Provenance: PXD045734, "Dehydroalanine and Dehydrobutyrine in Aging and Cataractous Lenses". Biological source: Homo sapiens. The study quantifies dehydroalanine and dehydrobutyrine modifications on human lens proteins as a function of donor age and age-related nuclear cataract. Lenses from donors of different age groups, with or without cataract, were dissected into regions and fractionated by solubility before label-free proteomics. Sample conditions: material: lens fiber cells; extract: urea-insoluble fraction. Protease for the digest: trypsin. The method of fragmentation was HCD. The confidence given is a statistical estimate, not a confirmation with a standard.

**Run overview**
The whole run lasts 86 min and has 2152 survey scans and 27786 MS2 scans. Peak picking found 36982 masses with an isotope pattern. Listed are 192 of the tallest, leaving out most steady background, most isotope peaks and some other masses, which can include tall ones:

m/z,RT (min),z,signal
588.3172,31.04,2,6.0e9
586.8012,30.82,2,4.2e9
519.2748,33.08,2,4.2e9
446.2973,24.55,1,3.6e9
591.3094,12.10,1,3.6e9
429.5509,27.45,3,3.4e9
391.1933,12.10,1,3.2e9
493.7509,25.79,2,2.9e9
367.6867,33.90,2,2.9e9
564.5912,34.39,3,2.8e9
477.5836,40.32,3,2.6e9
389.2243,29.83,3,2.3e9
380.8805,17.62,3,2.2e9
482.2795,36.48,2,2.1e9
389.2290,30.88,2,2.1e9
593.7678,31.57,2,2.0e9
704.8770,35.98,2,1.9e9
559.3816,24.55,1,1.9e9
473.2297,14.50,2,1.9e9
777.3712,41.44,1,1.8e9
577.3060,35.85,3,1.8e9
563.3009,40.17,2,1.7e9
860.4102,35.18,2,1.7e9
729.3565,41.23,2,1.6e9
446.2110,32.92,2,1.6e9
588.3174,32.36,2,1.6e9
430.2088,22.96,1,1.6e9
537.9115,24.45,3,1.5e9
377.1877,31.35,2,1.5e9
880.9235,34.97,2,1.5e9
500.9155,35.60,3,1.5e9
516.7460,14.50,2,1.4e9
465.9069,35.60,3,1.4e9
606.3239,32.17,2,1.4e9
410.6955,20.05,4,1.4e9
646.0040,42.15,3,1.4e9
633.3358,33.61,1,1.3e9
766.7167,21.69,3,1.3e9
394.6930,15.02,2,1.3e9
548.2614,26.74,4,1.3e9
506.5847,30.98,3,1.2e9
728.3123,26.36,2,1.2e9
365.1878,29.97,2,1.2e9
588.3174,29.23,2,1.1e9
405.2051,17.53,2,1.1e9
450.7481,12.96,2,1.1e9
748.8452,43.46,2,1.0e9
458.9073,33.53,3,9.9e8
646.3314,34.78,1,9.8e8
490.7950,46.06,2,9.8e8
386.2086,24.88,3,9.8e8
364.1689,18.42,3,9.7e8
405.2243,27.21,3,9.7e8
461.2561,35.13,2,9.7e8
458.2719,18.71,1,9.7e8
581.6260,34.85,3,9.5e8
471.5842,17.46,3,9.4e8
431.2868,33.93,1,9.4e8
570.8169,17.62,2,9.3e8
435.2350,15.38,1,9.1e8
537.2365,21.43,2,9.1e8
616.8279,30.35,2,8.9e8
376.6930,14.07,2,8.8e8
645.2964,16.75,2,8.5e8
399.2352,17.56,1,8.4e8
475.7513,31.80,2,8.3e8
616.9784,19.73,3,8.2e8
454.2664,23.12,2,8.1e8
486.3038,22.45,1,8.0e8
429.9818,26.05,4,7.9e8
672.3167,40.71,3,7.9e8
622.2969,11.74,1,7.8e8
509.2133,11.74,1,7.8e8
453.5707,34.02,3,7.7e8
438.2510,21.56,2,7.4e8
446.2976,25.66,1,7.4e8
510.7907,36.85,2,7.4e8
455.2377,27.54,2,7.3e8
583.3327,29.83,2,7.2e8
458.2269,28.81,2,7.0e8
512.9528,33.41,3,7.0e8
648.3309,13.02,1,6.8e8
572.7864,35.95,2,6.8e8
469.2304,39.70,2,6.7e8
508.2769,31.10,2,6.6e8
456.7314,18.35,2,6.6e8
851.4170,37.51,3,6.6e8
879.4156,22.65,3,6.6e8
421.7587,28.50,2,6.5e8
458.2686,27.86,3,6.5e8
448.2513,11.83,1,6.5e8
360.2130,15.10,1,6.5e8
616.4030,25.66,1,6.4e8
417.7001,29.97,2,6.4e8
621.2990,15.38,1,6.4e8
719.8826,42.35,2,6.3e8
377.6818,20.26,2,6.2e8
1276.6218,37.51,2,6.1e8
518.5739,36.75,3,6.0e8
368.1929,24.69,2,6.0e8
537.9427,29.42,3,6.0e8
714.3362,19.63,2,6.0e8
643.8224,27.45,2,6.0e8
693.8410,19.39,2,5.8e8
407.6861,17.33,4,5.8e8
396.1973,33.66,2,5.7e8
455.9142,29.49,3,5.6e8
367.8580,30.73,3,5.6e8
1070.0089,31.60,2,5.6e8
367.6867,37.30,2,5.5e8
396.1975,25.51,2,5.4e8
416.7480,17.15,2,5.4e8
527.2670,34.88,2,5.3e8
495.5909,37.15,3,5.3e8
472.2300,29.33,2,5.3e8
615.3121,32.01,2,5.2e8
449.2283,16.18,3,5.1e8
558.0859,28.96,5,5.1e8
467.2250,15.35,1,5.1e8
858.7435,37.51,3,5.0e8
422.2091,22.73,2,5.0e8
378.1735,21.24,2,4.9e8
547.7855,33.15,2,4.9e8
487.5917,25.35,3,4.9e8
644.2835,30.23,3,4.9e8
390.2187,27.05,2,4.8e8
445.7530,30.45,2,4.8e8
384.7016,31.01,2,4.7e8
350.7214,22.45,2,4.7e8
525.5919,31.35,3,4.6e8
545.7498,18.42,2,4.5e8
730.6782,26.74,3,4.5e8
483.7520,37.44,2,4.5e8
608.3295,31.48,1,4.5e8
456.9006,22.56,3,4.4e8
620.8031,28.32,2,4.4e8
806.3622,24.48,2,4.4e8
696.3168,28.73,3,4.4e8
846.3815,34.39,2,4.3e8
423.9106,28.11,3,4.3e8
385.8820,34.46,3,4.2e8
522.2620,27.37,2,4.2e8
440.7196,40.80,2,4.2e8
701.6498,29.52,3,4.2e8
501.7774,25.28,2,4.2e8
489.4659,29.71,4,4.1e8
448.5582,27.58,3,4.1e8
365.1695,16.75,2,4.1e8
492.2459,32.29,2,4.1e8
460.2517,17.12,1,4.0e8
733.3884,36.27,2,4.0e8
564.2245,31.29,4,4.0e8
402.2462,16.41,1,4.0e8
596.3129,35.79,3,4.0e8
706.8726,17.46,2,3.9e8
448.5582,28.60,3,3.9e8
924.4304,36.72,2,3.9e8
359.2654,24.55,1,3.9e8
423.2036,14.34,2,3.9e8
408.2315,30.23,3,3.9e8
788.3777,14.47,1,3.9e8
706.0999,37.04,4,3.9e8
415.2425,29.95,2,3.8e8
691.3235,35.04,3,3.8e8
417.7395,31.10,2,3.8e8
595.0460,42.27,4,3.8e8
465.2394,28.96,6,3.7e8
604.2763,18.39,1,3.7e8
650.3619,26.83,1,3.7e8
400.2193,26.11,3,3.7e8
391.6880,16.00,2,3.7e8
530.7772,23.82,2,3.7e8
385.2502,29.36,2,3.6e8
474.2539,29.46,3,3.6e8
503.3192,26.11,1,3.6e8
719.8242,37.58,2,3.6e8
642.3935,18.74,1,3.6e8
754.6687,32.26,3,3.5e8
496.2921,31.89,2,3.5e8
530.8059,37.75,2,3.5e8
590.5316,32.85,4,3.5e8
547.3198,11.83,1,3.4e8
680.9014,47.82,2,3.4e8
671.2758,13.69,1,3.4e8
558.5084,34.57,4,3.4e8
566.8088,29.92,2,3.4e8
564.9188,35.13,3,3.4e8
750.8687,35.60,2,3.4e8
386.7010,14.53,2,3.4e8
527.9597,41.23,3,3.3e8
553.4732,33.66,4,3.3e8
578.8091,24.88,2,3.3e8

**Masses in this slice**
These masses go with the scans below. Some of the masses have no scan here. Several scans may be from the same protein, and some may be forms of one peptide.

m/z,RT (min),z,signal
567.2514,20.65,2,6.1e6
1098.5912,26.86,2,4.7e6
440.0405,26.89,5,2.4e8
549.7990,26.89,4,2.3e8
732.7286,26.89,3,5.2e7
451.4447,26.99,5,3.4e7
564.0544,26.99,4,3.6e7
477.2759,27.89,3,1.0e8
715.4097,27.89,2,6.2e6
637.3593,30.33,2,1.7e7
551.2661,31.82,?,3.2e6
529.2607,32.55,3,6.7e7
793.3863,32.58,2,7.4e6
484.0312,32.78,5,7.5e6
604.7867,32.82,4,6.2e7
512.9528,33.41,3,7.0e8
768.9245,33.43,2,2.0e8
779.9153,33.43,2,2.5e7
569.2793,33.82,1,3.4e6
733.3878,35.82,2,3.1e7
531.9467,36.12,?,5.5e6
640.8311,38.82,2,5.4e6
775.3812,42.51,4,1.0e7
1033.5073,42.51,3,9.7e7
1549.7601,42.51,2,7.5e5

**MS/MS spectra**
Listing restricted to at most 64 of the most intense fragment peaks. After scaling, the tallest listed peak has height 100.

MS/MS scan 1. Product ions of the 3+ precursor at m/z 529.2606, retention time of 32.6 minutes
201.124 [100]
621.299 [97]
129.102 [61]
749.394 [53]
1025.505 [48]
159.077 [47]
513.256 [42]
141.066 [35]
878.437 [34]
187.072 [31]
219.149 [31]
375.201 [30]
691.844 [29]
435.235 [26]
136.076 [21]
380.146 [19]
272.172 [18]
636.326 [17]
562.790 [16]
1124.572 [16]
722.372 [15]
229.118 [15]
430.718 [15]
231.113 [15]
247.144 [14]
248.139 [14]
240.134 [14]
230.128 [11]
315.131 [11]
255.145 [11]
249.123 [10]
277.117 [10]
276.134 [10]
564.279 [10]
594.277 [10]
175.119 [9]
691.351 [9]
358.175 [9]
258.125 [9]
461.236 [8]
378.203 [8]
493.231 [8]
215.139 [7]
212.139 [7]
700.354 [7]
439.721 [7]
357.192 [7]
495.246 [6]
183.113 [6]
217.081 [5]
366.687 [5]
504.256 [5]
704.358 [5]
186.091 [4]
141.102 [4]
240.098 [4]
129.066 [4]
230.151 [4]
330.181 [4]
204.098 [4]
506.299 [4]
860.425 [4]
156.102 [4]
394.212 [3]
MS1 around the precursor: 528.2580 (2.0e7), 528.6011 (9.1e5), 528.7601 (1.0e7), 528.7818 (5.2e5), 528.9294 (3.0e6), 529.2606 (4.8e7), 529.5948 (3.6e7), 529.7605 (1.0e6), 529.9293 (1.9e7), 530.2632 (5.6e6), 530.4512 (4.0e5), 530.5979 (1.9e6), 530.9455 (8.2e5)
Marked peaks:
175.119 → y1
272.172 → y2
435.235 → y3
564.279 → y4
621.299 → y5
749.394 → y6
375.201 → y6(2+)
878.437 → y7
439.721 → y7(2+)
1025.505 → y8
513.256 → y8(2+)
1124.572 → y9
562.790 → y9(2+)
636.326 → y10(2+)
700.354 → y11(2+)
187.072 → b2
315.131 → b3
255.145 → y2-NH3
366.687 → y6-NH3(2+)
860.425 → y7-H2O
430.718 → y7-H2O(2+)
504.256 → y8-H2O(2+)
691.351 → y11-H2O(2+)
691.844 → y11-NH3(2+)
159.077 → a2
219.149 → int(FV-CO)
247.144 → int(FV)
248.139 → int(QF-CO)
249.123 → int(FE-CO)
276.134 → int(QF)
277.117 → int(FE)
394.212 → int(FVF)
136.076 → imm(Y)
Hits:
#1 GEQFVFEKGEYPR | 99%

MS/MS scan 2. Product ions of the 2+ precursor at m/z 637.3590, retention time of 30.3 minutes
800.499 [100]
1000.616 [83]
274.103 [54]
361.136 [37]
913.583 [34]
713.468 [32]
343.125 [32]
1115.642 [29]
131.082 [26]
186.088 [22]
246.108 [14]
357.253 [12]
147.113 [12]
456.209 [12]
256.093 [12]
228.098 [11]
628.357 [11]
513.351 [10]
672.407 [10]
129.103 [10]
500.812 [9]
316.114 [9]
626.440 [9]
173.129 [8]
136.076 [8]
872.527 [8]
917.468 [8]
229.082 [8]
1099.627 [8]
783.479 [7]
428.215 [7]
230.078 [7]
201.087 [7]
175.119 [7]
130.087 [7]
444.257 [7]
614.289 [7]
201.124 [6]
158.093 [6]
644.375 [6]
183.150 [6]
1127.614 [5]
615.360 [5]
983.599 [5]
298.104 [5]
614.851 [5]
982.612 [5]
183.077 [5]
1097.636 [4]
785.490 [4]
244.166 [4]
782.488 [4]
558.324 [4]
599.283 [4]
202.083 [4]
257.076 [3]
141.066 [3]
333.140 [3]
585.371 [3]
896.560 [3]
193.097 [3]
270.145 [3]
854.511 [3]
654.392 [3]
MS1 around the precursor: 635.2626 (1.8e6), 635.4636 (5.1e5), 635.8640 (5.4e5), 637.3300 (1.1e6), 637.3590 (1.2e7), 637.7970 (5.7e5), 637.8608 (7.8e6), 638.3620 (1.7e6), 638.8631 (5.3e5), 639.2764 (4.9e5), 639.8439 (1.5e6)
Marked peaks:
147.113 → y1
357.253 → y3
513.351 → y4
626.440 → y5
713.468 → y6
800.499 → y7
913.583 → y8
1000.616 → y9
500.812 → y9(2+)
1115.642 → y10
558.324 → y10(2+)
274.103 → b2
361.136 → b3
917.468 → b8
1127.614 → b10
129.103 → y1-H2O
130.087 → y1-NH3
782.488 → y7-H2O
783.479 → y7-NH3
896.560 → y8-NH3
982.612 → y9-H2O
1097.636 → y10-H2O
256.093 → b2-H2O
343.125 → b3-H2O
456.209 → b4-H2O
131.082 → a1
246.108 → a2
333.140 → a3
628.357 → prec-H2O(2+)
173.129 → int(SL-CO)
201.124 → int(SL)
444.257 → int(SSLR)
Hits:
#1 [Carbamidomethyl]-TDSLSSLRPIK | 80%
#2 something unlisted | 20%

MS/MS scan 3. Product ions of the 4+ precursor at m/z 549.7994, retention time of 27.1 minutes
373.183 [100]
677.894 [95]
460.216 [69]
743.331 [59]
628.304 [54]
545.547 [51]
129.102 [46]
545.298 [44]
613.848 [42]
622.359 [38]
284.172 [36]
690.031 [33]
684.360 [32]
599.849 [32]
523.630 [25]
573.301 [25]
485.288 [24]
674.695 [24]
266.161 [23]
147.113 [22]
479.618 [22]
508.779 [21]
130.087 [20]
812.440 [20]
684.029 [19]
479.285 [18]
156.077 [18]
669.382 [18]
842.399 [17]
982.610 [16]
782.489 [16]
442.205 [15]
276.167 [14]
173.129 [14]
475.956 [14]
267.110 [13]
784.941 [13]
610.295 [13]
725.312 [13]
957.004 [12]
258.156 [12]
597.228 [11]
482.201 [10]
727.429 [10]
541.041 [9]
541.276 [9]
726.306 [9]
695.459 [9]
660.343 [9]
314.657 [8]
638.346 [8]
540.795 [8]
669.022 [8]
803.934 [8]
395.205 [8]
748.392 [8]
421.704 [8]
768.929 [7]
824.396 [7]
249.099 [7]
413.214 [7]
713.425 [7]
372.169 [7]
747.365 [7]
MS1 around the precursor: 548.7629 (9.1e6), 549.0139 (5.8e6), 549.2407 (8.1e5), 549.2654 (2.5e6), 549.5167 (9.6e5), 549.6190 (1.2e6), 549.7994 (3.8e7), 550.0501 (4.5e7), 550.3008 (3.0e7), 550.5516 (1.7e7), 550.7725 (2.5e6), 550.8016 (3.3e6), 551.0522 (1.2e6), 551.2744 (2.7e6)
Marked peaks:
147.113 → y1
284.172 → y2
413.214 → y3
541.276 → y4
628.304 → y5
314.657 → y5(2+)
743.331 → y6
372.169 → y6(2+)
842.399 → y7
421.704 → y7(2+)
768.929 → y13(2+)
812.440 → y14(2+)
258.156 → b2
373.183 → b3
460.216 → b4
573.301 → b5
747.365 → b7
508.779 → b9(2+)
613.848 → b11(2+)
677.894 → b12(2+)
727.429 → b13(2+)
485.288 → b13(3+)
784.941 → b14(2+)
523.630 → b14(3+)
957.004 → b17(2+)
638.346 → b17(3+)
684.029 → b18(3+)
129.102 → y1-H2O
130.087 → y1-NH3
266.161 → y2-H2O
395.205 → y3-H2O
610.295 → y5-H2O
726.306 → y6-NH3
824.396 → y7-H2O
803.934 → y14-NH3(2+)
442.205 → b4-H2O
669.382 → b12-NH3(2+)
545.298 → prec-H2O(4+)
545.547 → prec-NH3(4+)
249.099 → int(EH-H2O)
267.110 → int(EH)
482.201 → int(SQEH)
684.360 → b18(3+)+i
Hits:
#1 RTDSLSSLRPIKVDSQEHK | 99%

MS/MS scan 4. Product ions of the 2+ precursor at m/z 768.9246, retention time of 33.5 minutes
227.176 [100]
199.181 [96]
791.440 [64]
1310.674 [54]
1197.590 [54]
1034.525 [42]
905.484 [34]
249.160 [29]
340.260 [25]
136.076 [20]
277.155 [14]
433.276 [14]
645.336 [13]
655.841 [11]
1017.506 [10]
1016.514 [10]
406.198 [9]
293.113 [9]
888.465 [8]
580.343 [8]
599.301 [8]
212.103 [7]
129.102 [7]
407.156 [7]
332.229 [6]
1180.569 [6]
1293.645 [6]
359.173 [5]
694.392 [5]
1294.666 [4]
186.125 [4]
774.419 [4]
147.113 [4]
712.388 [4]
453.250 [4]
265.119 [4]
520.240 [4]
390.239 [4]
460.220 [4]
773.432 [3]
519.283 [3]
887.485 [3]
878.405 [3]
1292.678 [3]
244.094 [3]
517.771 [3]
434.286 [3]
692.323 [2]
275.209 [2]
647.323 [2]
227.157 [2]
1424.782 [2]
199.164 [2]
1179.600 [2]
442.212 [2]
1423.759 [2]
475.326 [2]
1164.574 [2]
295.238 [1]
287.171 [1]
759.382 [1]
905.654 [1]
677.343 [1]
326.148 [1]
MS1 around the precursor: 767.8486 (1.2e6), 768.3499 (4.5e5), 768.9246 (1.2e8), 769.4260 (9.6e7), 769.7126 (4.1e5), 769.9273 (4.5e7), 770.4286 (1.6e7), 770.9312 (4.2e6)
Marked peaks:
147.113 → y1
275.209 → y2
332.229 → y3
433.276 → y4
580.343 → y5
694.392 → y6
791.440 → y7
905.484 → y8
453.250 → y8(2+)
1034.525 → y9
517.771 → y9(2+)
1197.590 → y10
599.301 → y10(2+)
1310.674 → y11
655.841 → y11(2+)
1423.759 → y12
712.388 → y12(2+)
227.176 → b2
340.260 → b3
129.102 → y1-H2O
773.432 → y7-H2O
774.419 → y7-NH3
887.485 → y8-H2O
888.465 → y8-NH3
1016.514 → y9-H2O
1017.506 → y9-NH3
1180.569 → y10-NH3
1292.678 → y11-H2O
1293.645 → y11-NH3
647.323 → y11-NH3(2+)
199.181 → a2
186.125 → int(GK)
212.103 → int(NP)
244.094 → int(EN)
249.160 → int(LY-CO)
265.119 → int(YE-CO)
277.155 → int(LY)
287.171 → int(TGK)
293.113 → int(YE)
326.148 → int(NPN)
359.173 → int(PNF)
390.239 → int(ILY)
406.198 → int(LYE)
407.156 → int(YEN)
460.220 → int(PNFT)
519.283 → int(ILYE)
520.240 → int(LYEN)
645.336 → int(PNFTGK)
136.076 → imm(Y)
Hits:
#1 IILYENPNFTGKK | 99%

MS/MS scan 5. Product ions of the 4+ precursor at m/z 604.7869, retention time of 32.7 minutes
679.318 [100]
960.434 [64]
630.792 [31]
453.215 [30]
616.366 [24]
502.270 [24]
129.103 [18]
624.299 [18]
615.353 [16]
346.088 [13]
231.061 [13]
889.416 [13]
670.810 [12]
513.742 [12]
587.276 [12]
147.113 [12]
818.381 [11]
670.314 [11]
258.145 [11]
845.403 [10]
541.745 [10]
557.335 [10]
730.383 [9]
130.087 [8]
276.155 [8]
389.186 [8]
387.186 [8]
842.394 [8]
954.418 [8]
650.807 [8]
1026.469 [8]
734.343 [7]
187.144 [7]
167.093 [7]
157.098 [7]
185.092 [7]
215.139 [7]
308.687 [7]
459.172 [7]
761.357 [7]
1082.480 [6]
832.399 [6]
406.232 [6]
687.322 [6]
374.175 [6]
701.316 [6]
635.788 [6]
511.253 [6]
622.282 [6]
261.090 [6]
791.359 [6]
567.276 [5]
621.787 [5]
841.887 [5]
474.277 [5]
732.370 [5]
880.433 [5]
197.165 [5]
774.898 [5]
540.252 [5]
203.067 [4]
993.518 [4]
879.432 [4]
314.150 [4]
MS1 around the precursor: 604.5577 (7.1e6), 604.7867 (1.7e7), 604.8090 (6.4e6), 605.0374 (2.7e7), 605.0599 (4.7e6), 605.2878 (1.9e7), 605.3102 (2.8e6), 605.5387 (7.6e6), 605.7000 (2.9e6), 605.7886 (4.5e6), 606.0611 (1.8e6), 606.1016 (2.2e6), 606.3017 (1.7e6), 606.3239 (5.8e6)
Marked peaks:
147.113 → y1
276.155 → y2
567.276 → y4
624.299 → y5
818.381 → y6
889.416 → y7
1026.469 → y8
513.742 → y8(2+)
587.276 → y9(2+)
630.792 → y10(2+)
679.318 → y11(2+)
453.215 → y11(3+)
389.186 → b3
502.270 → b4
615.353 → b5
730.383 → b6
845.403 → b7
960.434 → b8
129.103 → y1-H2O
130.087 → y1-NH3
258.145 → y2-H2O
387.186 → y3-NH3
621.787 → y10-H2O(2+)
622.282 → y10-NH3(2+)
670.314 → y11-H2O(2+)
670.810 → y11-NH3(2+)
687.322 → b12-NH3(2+)
791.359 → b14-NH3(2+)
474.277 → a4
157.098 → int(PS-CO)
185.092 → int(PS)
203.067 → int(DD-CO)
231.061 → int(DD)
261.090 → int(ME)
346.088 → int(DDD)
374.175 → int(MEI)
459.172 → int(IDDD)
Hits:
#1 KMEIIDDDVPSFHAH[Carbamidomethyl]GYQEK | 55%
#2 KMEIIDDDVPSFH[Carbamidomethyl]AHGYQEK | 15%
#3 something unlisted | 30%
Too few site-determining ions to place the modification firmly.

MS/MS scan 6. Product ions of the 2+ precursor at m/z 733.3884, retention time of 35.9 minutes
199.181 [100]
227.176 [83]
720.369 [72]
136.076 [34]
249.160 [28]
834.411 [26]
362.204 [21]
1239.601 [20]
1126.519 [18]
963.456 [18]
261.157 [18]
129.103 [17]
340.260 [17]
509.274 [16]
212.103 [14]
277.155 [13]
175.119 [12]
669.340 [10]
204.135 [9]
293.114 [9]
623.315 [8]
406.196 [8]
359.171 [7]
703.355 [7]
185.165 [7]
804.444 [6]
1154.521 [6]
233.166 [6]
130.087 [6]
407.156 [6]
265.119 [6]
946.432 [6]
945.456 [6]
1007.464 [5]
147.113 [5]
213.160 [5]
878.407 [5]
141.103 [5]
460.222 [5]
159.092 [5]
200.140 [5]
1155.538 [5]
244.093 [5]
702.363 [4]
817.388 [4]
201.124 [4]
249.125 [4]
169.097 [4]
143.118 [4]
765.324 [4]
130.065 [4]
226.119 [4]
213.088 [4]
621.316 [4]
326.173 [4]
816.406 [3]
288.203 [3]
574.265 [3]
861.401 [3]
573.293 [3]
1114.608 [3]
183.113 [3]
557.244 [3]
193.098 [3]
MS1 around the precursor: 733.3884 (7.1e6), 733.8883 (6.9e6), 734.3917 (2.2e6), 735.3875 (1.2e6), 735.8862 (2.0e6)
Marked peaks: -
Hits: unidentified

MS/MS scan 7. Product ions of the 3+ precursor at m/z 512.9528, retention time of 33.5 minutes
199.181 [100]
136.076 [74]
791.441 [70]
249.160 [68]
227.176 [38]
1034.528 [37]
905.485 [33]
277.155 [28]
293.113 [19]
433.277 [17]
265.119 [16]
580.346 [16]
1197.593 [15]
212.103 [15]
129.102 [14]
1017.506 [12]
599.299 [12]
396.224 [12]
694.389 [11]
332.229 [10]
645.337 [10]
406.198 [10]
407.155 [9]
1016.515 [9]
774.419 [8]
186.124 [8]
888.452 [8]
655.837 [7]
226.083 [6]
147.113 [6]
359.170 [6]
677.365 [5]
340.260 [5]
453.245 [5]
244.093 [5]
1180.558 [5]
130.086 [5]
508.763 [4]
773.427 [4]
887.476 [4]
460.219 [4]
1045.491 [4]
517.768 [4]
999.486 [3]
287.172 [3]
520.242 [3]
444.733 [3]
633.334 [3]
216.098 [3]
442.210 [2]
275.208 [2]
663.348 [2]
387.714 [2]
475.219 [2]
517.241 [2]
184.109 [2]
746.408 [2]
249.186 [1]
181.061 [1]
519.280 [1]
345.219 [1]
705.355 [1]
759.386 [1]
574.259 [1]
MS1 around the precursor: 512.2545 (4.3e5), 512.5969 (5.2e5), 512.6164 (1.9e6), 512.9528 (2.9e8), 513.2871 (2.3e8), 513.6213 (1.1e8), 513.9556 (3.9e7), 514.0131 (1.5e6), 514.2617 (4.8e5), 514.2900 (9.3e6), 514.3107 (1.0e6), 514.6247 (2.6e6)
The same neutral mass as scan 4, in a different charge state and at about the same time. Recurring here: that scan's y7, y8, y8(2+), y9, y9(2+), y10, y10(2+) and y11(2+).
Marked peaks:
147.113 → y1
275.208 → y2
332.229 → y3
433.277 → y4
580.346 → y5
694.389 → y6
791.441 → y7
396.224 → y7(2+)
905.485 → y8
453.245 → y8(2+)
1034.528 → y9
517.768 → y9(2+)
1197.593 → y10
599.299 → y10(2+)
655.837 → y11(2+)
227.176 → b2
340.260 → b3
746.408 → b6
129.102 → y1-H2O
130.086 → y1-NH3
677.365 → y6-NH3
773.427 → y7-H2O
774.419 → y7-NH3
387.714 → y7-NH3(2+)
887.476 → y8-H2O
888.452 → y8-NH3
444.733 → y8-NH3(2+)
1016.515 → y9-H2O
1017.506 → y9-NH3
508.763 → y9-H2O(2+)
1180.558 → y10-NH3
199.181 → a2
184.109 → int(NP-CO)
186.124 → int(GK)
212.103 → int(NP)
216.098 → int(EN-CO)
226.083 → int(EN-H2O)
244.093 → int(EN)
249.160 → int(LY-CO)
265.119 → int(YE-CO)
277.155 → int(LY)
287.172 → int(TGK)
293.113 → int(YE)
359.170 → int(PNF)
406.198 → int(LYE)
407.155 → int(YEN)
460.219 → int(PNFT)
517.241 → int(PNFTG)
519.280 → int(ILYE)
520.242 → int(LYEN)
645.337 → int(PNFTGK)
136.076 → imm(Y)
Hits:
#1 IILYENPNFTGKK | 99%

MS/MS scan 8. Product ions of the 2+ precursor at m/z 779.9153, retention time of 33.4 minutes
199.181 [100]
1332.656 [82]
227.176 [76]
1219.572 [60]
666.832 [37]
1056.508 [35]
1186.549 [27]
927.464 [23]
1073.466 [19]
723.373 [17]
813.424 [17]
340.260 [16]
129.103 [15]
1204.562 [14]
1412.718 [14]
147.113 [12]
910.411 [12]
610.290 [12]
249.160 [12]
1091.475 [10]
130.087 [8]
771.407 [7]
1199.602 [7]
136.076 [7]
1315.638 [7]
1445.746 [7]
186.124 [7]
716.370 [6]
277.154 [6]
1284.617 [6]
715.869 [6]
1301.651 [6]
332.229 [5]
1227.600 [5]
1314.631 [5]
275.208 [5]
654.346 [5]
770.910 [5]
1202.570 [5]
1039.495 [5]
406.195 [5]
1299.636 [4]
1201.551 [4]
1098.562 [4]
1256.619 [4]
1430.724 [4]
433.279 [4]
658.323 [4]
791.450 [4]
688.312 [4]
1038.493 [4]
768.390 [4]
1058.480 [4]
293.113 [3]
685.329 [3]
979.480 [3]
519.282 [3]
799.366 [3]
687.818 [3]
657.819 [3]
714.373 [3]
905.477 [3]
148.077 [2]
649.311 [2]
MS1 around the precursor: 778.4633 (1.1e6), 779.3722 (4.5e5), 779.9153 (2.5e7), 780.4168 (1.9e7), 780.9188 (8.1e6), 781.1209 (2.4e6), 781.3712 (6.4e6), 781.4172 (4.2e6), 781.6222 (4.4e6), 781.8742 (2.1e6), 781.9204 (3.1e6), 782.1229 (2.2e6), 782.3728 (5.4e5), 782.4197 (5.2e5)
Compared with scan 7, the neutral mass is about 21.98 Da heavier. Shared peaks include that scan's b2, b3, y1, y2, y3, y4 and y8. Shifted by that mass, divided by the ion's charge: that scan's b6 to 768.390, y9 to 1056.508, y10 to 1219.572, y10(2+) to 610.290, y11(2+) to 666.832.
Marked peaks:
147.113 → y1
275.208 → y2
332.229 → y3
433.279 → y4
905.477 → y8
1056.508 → y9
1219.572 → y10
610.290 → y10(2+)
1332.656 → y11
666.832 → y11(2+)
1445.746 → y12
723.373 → y12(2+)
227.176 → b2
340.260 → b3
654.346 → b5
768.390 → b6
979.480 → b8
1227.600 → b10
1284.617 → b11
1412.718 → b12
129.103 → y1-H2O
130.087 → y1-NH3
1038.493 → y9-H2O
1201.551 → y10-H2O
1315.638 → y11-NH3
658.323 → y11-NH3(2+)
714.373 → y12-H2O(2+)
199.181 → a2
1199.602 → a10
770.910 → prec-H2O(2+)
771.407 → prec-NH3(2+)
186.124 → int(GK)
249.160 → int(LY-CO)
277.154 → int(LY)
136.076 → imm(Y)
1039.495 → y9-H2O+i
Hits:
#1 IILYENPNFTGKK with a sodium ion in place of a proton (+21.982 Da); the site is not settled | 90%

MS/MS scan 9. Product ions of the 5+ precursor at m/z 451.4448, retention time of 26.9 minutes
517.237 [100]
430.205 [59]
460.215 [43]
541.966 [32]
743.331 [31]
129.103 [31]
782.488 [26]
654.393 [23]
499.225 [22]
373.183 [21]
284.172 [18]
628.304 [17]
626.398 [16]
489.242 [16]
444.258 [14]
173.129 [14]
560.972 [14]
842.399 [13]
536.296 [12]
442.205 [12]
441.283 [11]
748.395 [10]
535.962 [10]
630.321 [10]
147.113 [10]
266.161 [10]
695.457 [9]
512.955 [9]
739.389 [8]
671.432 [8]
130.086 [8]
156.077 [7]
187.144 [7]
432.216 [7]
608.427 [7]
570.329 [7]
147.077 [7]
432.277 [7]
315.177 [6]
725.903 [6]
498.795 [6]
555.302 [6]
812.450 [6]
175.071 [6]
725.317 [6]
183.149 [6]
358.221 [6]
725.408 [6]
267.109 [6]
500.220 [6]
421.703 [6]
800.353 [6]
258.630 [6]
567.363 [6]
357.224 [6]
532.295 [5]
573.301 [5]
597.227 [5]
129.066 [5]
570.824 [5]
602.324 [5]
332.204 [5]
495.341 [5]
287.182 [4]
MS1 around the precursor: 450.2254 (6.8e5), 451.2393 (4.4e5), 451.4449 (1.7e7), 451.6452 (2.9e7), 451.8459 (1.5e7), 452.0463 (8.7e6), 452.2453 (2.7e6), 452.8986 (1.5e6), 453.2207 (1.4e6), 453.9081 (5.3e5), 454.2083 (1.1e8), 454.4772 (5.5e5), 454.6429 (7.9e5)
Against scan 3, the neutral mass is about 57.02 Da heavier. The peaks in common include that scan's y1, y2, y5, y6, y7, y7(2+) and y14(2+). Shifted by that mass: that scan's b2 to 315.177, b3 to 430.205, b4 to 517.237, b5 to 630.321.
Marked peaks:
147.113 → y1
284.172 → y2
628.304 → y5
743.331 → y6
842.399 → y7
421.703 → y7(2+)
725.408 → y12(2+)
512.955 → y13(3+)
812.450 → y14(2+)
541.966 → y14(3+)
315.177 → b2
430.205 → b3
517.237 → b4
630.321 → b5
129.103 → y1-H2O
130.086 → y1-NH3
266.161 → y2-H2O
725.317 → y6-H2O
499.225 → b4-H2O
287.182 → a2
489.242 → a4
602.324 → a5
147.077 → int(SS-CO)
175.071 → int(SS)
267.109 → int(EH)
357.224 → int(SLR)
444.258 → int(SSLR)
495.341 → int(RPIK)
725.903 → y12(2+)+i
Hits:
#1 [Carbamidomethyl]-RTDSLSSLRPIKVDSQEHK | 70%
#2 something unlisted | 30%

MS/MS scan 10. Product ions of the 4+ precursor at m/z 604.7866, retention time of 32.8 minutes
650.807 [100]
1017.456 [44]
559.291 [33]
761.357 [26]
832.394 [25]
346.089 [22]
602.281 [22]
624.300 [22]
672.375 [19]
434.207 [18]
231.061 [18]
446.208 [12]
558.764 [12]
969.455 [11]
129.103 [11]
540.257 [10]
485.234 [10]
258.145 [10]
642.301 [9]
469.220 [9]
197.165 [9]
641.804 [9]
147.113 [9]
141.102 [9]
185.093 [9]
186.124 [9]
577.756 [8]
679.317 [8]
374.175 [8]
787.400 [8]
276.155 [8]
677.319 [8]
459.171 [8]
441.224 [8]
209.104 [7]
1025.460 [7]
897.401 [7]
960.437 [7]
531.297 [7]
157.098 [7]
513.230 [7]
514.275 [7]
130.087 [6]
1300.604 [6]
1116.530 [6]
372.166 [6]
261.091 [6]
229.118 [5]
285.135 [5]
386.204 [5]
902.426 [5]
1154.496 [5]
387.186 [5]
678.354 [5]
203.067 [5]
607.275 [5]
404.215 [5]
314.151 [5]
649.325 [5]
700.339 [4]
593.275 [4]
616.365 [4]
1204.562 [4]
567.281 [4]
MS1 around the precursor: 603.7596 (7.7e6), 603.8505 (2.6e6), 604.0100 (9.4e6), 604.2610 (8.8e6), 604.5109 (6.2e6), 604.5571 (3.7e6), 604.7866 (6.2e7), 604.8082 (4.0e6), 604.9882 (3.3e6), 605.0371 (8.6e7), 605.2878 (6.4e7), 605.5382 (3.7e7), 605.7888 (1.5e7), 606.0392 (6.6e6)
Marked peaks:
147.113 → y1
276.155 → y2
404.215 → y3
567.281 → y4
624.300 → y5
761.357 → y6
832.394 → y7
969.455 → y8
485.234 → y8(2+)
602.281 → y10(2+)
434.207 → y11(3+)
700.339 → y12(2+)
186.124 → b1
446.208 → b3
559.291 → b4
672.375 → b5
787.400 → b6
902.426 → b7
1017.456 → b8
1116.530 → b9
558.764 → b9(2+)
1300.604 → b11
650.807 → b11(2+)
129.103 → y1-H2O
130.087 → y1-NH3
258.145 → y2-H2O
386.204 → y3-H2O
387.186 → y3-NH3
607.275 → y5-NH3
593.275 → y10-H2O(2+)
641.804 → b11-H2O(2+)
642.301 → b11-NH3(2+)
531.297 → a4
157.098 → int(PS-CO)
185.093 → int(PS)
203.067 → int(DD-CO)
209.104 → int(HA)
229.118 → int(ID)
231.061 → int(DD)
261.091 → int(ME)
285.135 → int(FH)
346.089 → int(DDD)
372.166 → int(SFH)
374.175 → int(MEI)
459.171 → int(IDDD)
469.220 → int(PSFH)
540.257 → int(PSFHA)
677.319 → int(PSFHAH)
Hits:
#1 [Carbamidomethyl]-KMEIIDDDVPSFHAHGYQEK | 70%
#2 K[Carbamidomethyl]MEIIDDDVPSFHAHGYQEK | 10%
#3 something unlisted | 20%
Too few site-determining ions to place the modification firmly.

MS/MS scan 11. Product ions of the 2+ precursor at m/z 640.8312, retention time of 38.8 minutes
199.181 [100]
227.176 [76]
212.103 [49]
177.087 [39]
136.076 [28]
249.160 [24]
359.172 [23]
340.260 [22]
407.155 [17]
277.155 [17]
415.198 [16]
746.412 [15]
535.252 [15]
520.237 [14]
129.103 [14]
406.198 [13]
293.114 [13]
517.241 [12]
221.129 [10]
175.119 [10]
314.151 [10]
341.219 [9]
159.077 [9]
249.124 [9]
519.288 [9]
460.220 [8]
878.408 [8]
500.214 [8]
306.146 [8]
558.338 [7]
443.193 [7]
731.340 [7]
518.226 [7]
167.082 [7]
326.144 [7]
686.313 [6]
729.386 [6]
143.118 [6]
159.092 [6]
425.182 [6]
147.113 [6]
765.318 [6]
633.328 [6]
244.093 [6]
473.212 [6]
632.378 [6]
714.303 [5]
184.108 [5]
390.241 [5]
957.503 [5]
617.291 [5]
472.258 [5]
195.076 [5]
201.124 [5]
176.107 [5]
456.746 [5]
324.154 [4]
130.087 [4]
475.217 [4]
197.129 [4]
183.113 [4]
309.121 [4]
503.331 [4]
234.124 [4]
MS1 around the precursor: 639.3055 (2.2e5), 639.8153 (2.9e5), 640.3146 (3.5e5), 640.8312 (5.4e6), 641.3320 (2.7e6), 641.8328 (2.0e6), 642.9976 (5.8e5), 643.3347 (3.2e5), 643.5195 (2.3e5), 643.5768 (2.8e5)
Relative to scan 4, this peptide measures about 256.19 Da lighter. Recurring here: scan 4's b2 and b3. Moved by the same mass: scan 4's y4 to 177.087 (y2 here), y5 to 324.154 (y3 here), y7 to 535.252 (y5 here).
Marked peaks:
177.087 → y2
324.154 → y3
535.252 → y5
227.176 → b2
340.260 → b3
503.331 → b4
632.378 → b5
746.412 → b6
957.503 → b8
159.077 → y2-H2O
306.146 → y3-H2O
517.241 → y5-H2O
518.226 → y5-NH3
729.386 → b6-NH3
199.181 → a2
184.108 → int(NP-CO)
212.103 → int(NP)
221.129 → int(FT-CO)
244.093 → int(EN)
249.124 → int(FT)
249.160 → int(LY-CO)
277.155 → int(LY)
293.114 → int(YE)
326.144 → int(NPN)
359.172 → int(PNF)
390.241 → int(ILY)
406.198 → int(LYE)
407.155 → int(YEN)
460.220 → int(PNFT)
473.212 → int(NPNF)
520.237 → int(LYEN)
136.076 → imm(Y)
Hits:
#1 IILYENPNFTG | 99%

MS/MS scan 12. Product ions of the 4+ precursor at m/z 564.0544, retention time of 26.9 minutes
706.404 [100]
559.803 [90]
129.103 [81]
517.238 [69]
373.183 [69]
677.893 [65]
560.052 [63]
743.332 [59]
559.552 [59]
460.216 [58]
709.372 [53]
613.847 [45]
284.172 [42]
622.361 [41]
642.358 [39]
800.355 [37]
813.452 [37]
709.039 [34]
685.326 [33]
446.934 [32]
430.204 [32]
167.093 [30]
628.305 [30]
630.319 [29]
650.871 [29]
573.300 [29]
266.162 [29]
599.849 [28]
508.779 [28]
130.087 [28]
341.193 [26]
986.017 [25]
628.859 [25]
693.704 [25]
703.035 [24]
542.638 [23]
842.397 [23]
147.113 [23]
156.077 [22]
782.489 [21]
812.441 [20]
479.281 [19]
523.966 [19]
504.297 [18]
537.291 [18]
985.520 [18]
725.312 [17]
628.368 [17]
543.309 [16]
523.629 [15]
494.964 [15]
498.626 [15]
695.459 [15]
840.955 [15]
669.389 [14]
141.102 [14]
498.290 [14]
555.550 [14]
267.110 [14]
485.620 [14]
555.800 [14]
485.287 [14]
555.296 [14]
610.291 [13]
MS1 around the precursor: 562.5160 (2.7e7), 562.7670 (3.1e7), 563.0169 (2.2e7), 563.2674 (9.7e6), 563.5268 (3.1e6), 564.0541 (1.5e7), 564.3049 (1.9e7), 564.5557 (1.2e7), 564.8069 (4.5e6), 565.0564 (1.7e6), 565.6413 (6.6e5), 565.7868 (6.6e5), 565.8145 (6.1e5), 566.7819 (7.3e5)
Marked peaks:
147.113 → y1
284.172 → y2
628.305 → y5
743.332 → y6
842.397 → y7
840.955 → y14(2+)
373.183 → b3
460.216 → b4
573.300 → b5
508.779 → b9(2+)
613.847 → b11(2+)
706.404 → b12(2+)
504.297 → b13(3+)
813.452 → b14(2+)
542.638 → b14(3+)
985.520 → b17(2+)
703.035 → b18(3+)
129.103 → y1-H2O
130.087 → y1-NH3
266.162 → y2-H2O
610.291 → y5-H2O
559.552 → prec-H2O(4+)
559.803 → prec-NH3(4+)
267.110 → int(EH)
560.052 → prec-NH3(4+)+i
986.017 → b17(2+)+i
Hits:
#1 RTDSLSSLRPIK[Carbamidomethyl]VDSQEHK | 35%
#2 [Carbamidomethyl]-RTDSLSSLRPIKVDSQEHK | 25%
#3 RTD[Carbamidomethyl]SLSSLRPIKVDSQEHK | 5%
#4 something unlisted | 35%
Too few site-determining ions to place the modification firmly.

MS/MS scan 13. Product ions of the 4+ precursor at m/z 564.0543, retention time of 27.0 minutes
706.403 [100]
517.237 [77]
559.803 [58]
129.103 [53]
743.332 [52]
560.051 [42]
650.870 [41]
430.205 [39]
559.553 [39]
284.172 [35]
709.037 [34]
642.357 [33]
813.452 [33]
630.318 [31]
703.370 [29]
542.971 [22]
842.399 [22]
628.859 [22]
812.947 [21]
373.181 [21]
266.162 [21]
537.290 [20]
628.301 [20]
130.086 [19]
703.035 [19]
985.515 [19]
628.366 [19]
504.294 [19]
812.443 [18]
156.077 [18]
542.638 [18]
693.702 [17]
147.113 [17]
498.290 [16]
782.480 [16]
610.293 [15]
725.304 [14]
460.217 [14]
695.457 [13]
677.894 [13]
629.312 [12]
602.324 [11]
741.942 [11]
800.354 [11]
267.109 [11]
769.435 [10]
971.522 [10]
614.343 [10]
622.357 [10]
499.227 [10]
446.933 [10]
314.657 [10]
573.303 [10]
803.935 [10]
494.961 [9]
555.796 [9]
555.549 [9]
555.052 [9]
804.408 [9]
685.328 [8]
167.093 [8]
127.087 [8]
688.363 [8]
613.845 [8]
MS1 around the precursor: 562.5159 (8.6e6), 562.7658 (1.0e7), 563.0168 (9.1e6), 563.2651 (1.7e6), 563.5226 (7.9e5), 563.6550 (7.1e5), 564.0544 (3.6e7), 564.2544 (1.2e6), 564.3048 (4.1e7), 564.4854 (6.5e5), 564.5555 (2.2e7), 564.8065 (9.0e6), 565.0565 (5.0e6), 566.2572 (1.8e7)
Relative to scan 3, the neutral mass is about 57.02 Da heavier. The peaks in common include scan 3's y1, y2, y5, y5(2+), y6, y7 and y14(2+). Shifted by that mass, divided by the ion's charge: scan 3's b3 to 430.205, b4 to 517.237, b5 to 630.318, b9(2+) to 537.290, b11(2+) to 642.357.
Marked peaks:
147.113 → y1
284.172 → y2
628.301 → y5
314.657 → y5(2+)
743.332 → y6
842.399 → y7
812.443 → y14(2+)
430.205 → b3
517.237 → b4
630.318 → b5
537.290 → b9(2+)
642.357 → b11(2+)
706.403 → b12(2+)
504.294 → b13(3+)
813.452 → b14(2+)
542.638 → b14(3+)
985.515 → b17(2+)
703.035 → b18(3+)
129.103 → y1-H2O
130.086 → y1-NH3
266.162 → y2-H2O
610.293 → y5-H2O
803.935 → y14-NH3(2+)
499.227 → b4-H2O
602.324 → a5
559.553 → prec-H2O(4+)
559.803 → prec-NH3(4+)
267.109 → int(EH)
542.971 → b14(3+)+i
560.051 → prec-NH3(4+)+i
703.370 → b18(3+)+i
812.947 → y14(2+)+i
Hits:
#1 [Carbamidomethyl]-RTDSLSSLRPIKVDSQEHK | 60%
#2 RTD[Carbamidomethyl]SLSSLRPIKVDSQEHK | 5%
#3 something unlisted | 35%
Too few site-determining ions to place the modification firmly.

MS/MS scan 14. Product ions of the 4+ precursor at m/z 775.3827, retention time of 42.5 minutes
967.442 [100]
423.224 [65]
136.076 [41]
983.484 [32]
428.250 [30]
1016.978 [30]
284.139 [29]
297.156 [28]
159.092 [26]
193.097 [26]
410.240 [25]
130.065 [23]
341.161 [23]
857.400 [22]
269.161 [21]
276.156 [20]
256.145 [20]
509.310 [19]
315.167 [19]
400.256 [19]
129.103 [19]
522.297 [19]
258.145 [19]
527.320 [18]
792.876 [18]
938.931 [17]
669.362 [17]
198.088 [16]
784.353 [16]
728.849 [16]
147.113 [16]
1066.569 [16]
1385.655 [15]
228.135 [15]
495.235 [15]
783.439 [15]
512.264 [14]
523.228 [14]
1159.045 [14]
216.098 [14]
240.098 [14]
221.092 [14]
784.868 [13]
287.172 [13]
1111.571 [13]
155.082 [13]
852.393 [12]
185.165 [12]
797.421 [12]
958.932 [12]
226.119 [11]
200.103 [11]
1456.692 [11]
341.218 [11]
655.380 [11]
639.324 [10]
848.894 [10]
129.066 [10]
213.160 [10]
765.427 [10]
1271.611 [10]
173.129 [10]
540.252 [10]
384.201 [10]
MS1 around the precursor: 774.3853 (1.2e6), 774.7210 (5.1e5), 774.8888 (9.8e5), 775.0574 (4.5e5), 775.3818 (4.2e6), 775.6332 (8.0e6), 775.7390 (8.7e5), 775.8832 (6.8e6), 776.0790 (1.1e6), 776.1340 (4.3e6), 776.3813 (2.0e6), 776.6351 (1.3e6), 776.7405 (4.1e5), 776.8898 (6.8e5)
Marked peaks:
147.113 → y1
276.156 → y2
423.224 → y3
522.297 → y4
669.362 → y5
797.421 → y6
983.484 → y8
1111.571 → y9
1271.611 → y10
1385.655 → y11
1456.692 → y12
728.849 → y12(2+)
792.876 → y13(2+)
857.400 → y14(2+)
938.931 → y15(2+)
967.442 → y16(2+)
1016.978 → y17(2+)
129.066 → b2
216.098 → b3
315.167 → b4
428.250 → b5
527.320 → b6
655.380 → b7
783.439 → b9
1066.569 → b11
129.103 → y1-H2O
258.145 → y2-H2O
848.894 → y14-NH3(2+)
958.932 → y16-NH3(2+)
198.088 → b3-H2O
297.156 → b4-H2O
410.240 → b5-H2O
509.310 → b6-H2O
765.427 → b9-H2O
287.172 → a4
400.256 → a5
155.082 → int(GP)
185.165 → int(VL-CO)
193.097 → int(GY-CO)
200.103 → int(QA)
213.160 → int(VL)
221.092 → int(GY)
226.119 → int(AGP)
228.135 → int(VQ)
256.145 → int(PW-CO)
284.139 → int(PW)
341.161 → int(GPW)
341.218 → int(LVQ)
136.076 → imm(Y)
159.092 → imm(W)
Hits:
#1 AGSVLVQAGPWVGYEQANC[Carbamidomethyl]KGEQFVFEK | 99%

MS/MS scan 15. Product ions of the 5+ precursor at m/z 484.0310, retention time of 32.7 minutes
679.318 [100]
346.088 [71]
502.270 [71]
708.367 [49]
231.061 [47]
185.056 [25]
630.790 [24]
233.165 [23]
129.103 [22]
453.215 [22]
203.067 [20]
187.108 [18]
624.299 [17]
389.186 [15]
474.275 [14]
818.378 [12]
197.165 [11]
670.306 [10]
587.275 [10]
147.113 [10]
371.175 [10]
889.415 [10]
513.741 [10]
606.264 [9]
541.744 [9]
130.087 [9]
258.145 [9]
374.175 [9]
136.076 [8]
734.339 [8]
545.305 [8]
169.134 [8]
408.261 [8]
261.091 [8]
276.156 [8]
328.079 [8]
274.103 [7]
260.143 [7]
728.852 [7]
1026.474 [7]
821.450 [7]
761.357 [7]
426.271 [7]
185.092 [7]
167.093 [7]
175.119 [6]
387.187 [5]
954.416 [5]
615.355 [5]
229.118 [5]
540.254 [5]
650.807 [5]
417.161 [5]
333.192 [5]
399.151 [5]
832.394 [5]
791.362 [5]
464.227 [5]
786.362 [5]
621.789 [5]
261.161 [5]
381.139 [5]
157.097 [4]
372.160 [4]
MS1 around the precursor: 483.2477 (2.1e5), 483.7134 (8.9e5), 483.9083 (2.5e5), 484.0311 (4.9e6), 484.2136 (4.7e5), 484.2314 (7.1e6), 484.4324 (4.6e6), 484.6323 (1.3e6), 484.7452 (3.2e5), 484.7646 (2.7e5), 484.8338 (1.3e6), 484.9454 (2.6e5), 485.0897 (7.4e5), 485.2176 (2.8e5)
Marked peaks:
147.113 → y1
276.156 → y2
624.299 → y5
761.357 → y6
832.394 → y7
1026.474 → y8
513.741 → y8(2+)
587.275 → y9(2+)
630.790 → y10(2+)
679.318 → y11(2+)
453.215 → y11(3+)
728.852 → y12(2+)
786.362 → y13(2+)
260.143 → b2
389.186 → b3
502.270 → b4
615.355 → b5
129.103 → y1-H2O
130.087 → y1-NH3
258.145 → y2-H2O
387.187 → y3-NH3
621.789 → y10-H2O(2+)
670.306 → y11-H2O(2+)
371.175 → b3-H2O
372.160 → b3-NH3
474.275 → a4
157.097 → int(PS-CO)
185.092 → int(PS)
203.067 → int(DD-CO)
229.118 → int(ID)
231.061 → int(DD)
261.091 → int(ME)
346.088 → int(DDD)
374.175 → int(MEI)
734.339 → int(PSFH[Carbamidomethyl]AH)
136.076 → imm(Y)
Hits:
#1 KMEIIDDDVPSFH[Carbamidomethyl]AHGYQEK | 40%
#2 KMEIIDDDVPSFHAH[Carbamidomethyl]GYQEK | 35%
#3 something unlisted | 25%
Too few site-determining ions to place the modification firmly.

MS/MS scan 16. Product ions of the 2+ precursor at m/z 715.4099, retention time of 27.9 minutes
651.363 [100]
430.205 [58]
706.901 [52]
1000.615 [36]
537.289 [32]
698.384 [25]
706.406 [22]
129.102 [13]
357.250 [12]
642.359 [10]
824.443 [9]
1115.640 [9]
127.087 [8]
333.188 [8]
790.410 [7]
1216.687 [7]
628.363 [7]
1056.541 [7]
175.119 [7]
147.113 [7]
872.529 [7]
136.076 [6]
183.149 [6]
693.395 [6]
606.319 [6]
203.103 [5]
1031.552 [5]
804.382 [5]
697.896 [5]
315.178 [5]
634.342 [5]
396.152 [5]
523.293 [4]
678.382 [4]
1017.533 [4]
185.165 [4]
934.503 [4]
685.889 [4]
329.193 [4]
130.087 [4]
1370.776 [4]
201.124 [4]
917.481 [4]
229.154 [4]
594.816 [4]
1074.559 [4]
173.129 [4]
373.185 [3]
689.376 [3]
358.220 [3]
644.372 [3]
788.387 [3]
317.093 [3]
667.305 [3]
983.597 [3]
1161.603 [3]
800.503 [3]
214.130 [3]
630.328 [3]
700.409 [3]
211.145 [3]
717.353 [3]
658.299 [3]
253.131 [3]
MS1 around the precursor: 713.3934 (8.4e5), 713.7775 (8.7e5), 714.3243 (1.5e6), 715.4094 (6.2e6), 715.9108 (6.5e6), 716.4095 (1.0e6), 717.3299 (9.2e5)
Marked peaks:
147.113 → y1
357.250 → y3
800.503 → y7
1000.615 → y9
1115.640 → y10
1216.687 → y11
214.130 → b1
315.178 → b2
430.205 → b3
630.328 → b5
717.353 → b6
804.382 → b7
917.481 → b8
537.289 → b9(2+)
642.359 → b11(2+)
129.102 → y1-H2O
130.087 → y1-NH3
983.597 → y9-NH3
1056.541 → b9-NH3
706.406 → prec-H2O(2+)
706.901 → prec-NH3(2+)
173.129 → int(SL-CO)
183.149 → int(PI-CO)
201.124 → int(SL)
211.145 → int(PI)
Hits:
#1 [Carbamidomethyl]-RTDSLSSLRPIK | 85%
#2 something unlisted | 15%

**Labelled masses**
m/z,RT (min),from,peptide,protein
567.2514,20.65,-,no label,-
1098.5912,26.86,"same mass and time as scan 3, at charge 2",RTDSLSSLRPIKVDSQEHK,CRYBB2
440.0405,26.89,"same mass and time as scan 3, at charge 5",RTDSLSSLRPIKVDSQEHK,CRYBB2
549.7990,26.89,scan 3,RTDSLSSLRPIKVDSQEHK,CRYBB2
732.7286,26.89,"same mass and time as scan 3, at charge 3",RTDSLSSLRPIKVDSQEHK,CRYBB2
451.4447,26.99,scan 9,[Carbamidomethyl]-RTDSLSSLRPIKVDSQEHK (uncertain),"CRYBB2, if the peptide is right"
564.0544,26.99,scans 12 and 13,[Carbamidomethyl]-RTDSLSSLRPIKVDSQEHK (uncertain),"CRYBB2, if the peptide is right"
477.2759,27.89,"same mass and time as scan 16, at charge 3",[Carbamidomethyl]-RTDSLSSLRPIK,CRYBB2
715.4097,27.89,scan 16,[Carbamidomethyl]-RTDSLSSLRPIK,CRYBB2
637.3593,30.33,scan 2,[Carbamidomethyl]-TDSLSSLRPIK (uncertain),"CRYBB2, if the peptide is right"
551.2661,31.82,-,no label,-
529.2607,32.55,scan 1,GEQFVFEKGEYPR,CRYBB2
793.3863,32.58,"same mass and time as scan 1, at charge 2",GEQFVFEKGEYPR,CRYBB2
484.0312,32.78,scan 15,KMEIIDDDVPSFH[Carbamidomethyl]AHGYQEK (only a guess),"CRYBB2, if the peptide is right"
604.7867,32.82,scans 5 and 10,[Carbamidomethyl]-KMEIIDDDVPSFHAHGYQEK (uncertain),"CRYBB2, if the peptide is right"
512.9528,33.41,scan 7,IILYENPNFTGKK,CRYBB2
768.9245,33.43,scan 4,IILYENPNFTGKK,CRYBB2
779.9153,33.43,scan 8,IILYENPNFTGKK + a sodium ion in place of a proton (+21.982 Da) (site open),CRYBB2
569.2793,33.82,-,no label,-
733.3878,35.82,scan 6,no label,-
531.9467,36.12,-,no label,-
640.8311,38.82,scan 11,IILYENPNFTG,CRYBB2
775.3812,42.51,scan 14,AGSVLVQAGPWVGYEQANC[Carbamidomethyl]KGEQFVFEK,CRYBB2
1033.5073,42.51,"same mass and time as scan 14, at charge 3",AGSVLVQAGPWVGYEQANC[Carbamidomethyl]KGEQFVFEK,CRYBB2
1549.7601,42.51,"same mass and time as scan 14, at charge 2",AGSVLVQAGPWVGYEQANC[Carbamidomethyl]KGEQFVFEK,CRYBB2

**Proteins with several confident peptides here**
- Scans 1, 3, 4, 7, 8, 11, 14 and 16: 6 peptides of Beta-crystallin B2 (CRYBB2, P43320). These scans cover residues 49-81 and 90-121 of its 205 residues. Scans 2, 5, 9, 10, 12, 13 and 15 may belong here too.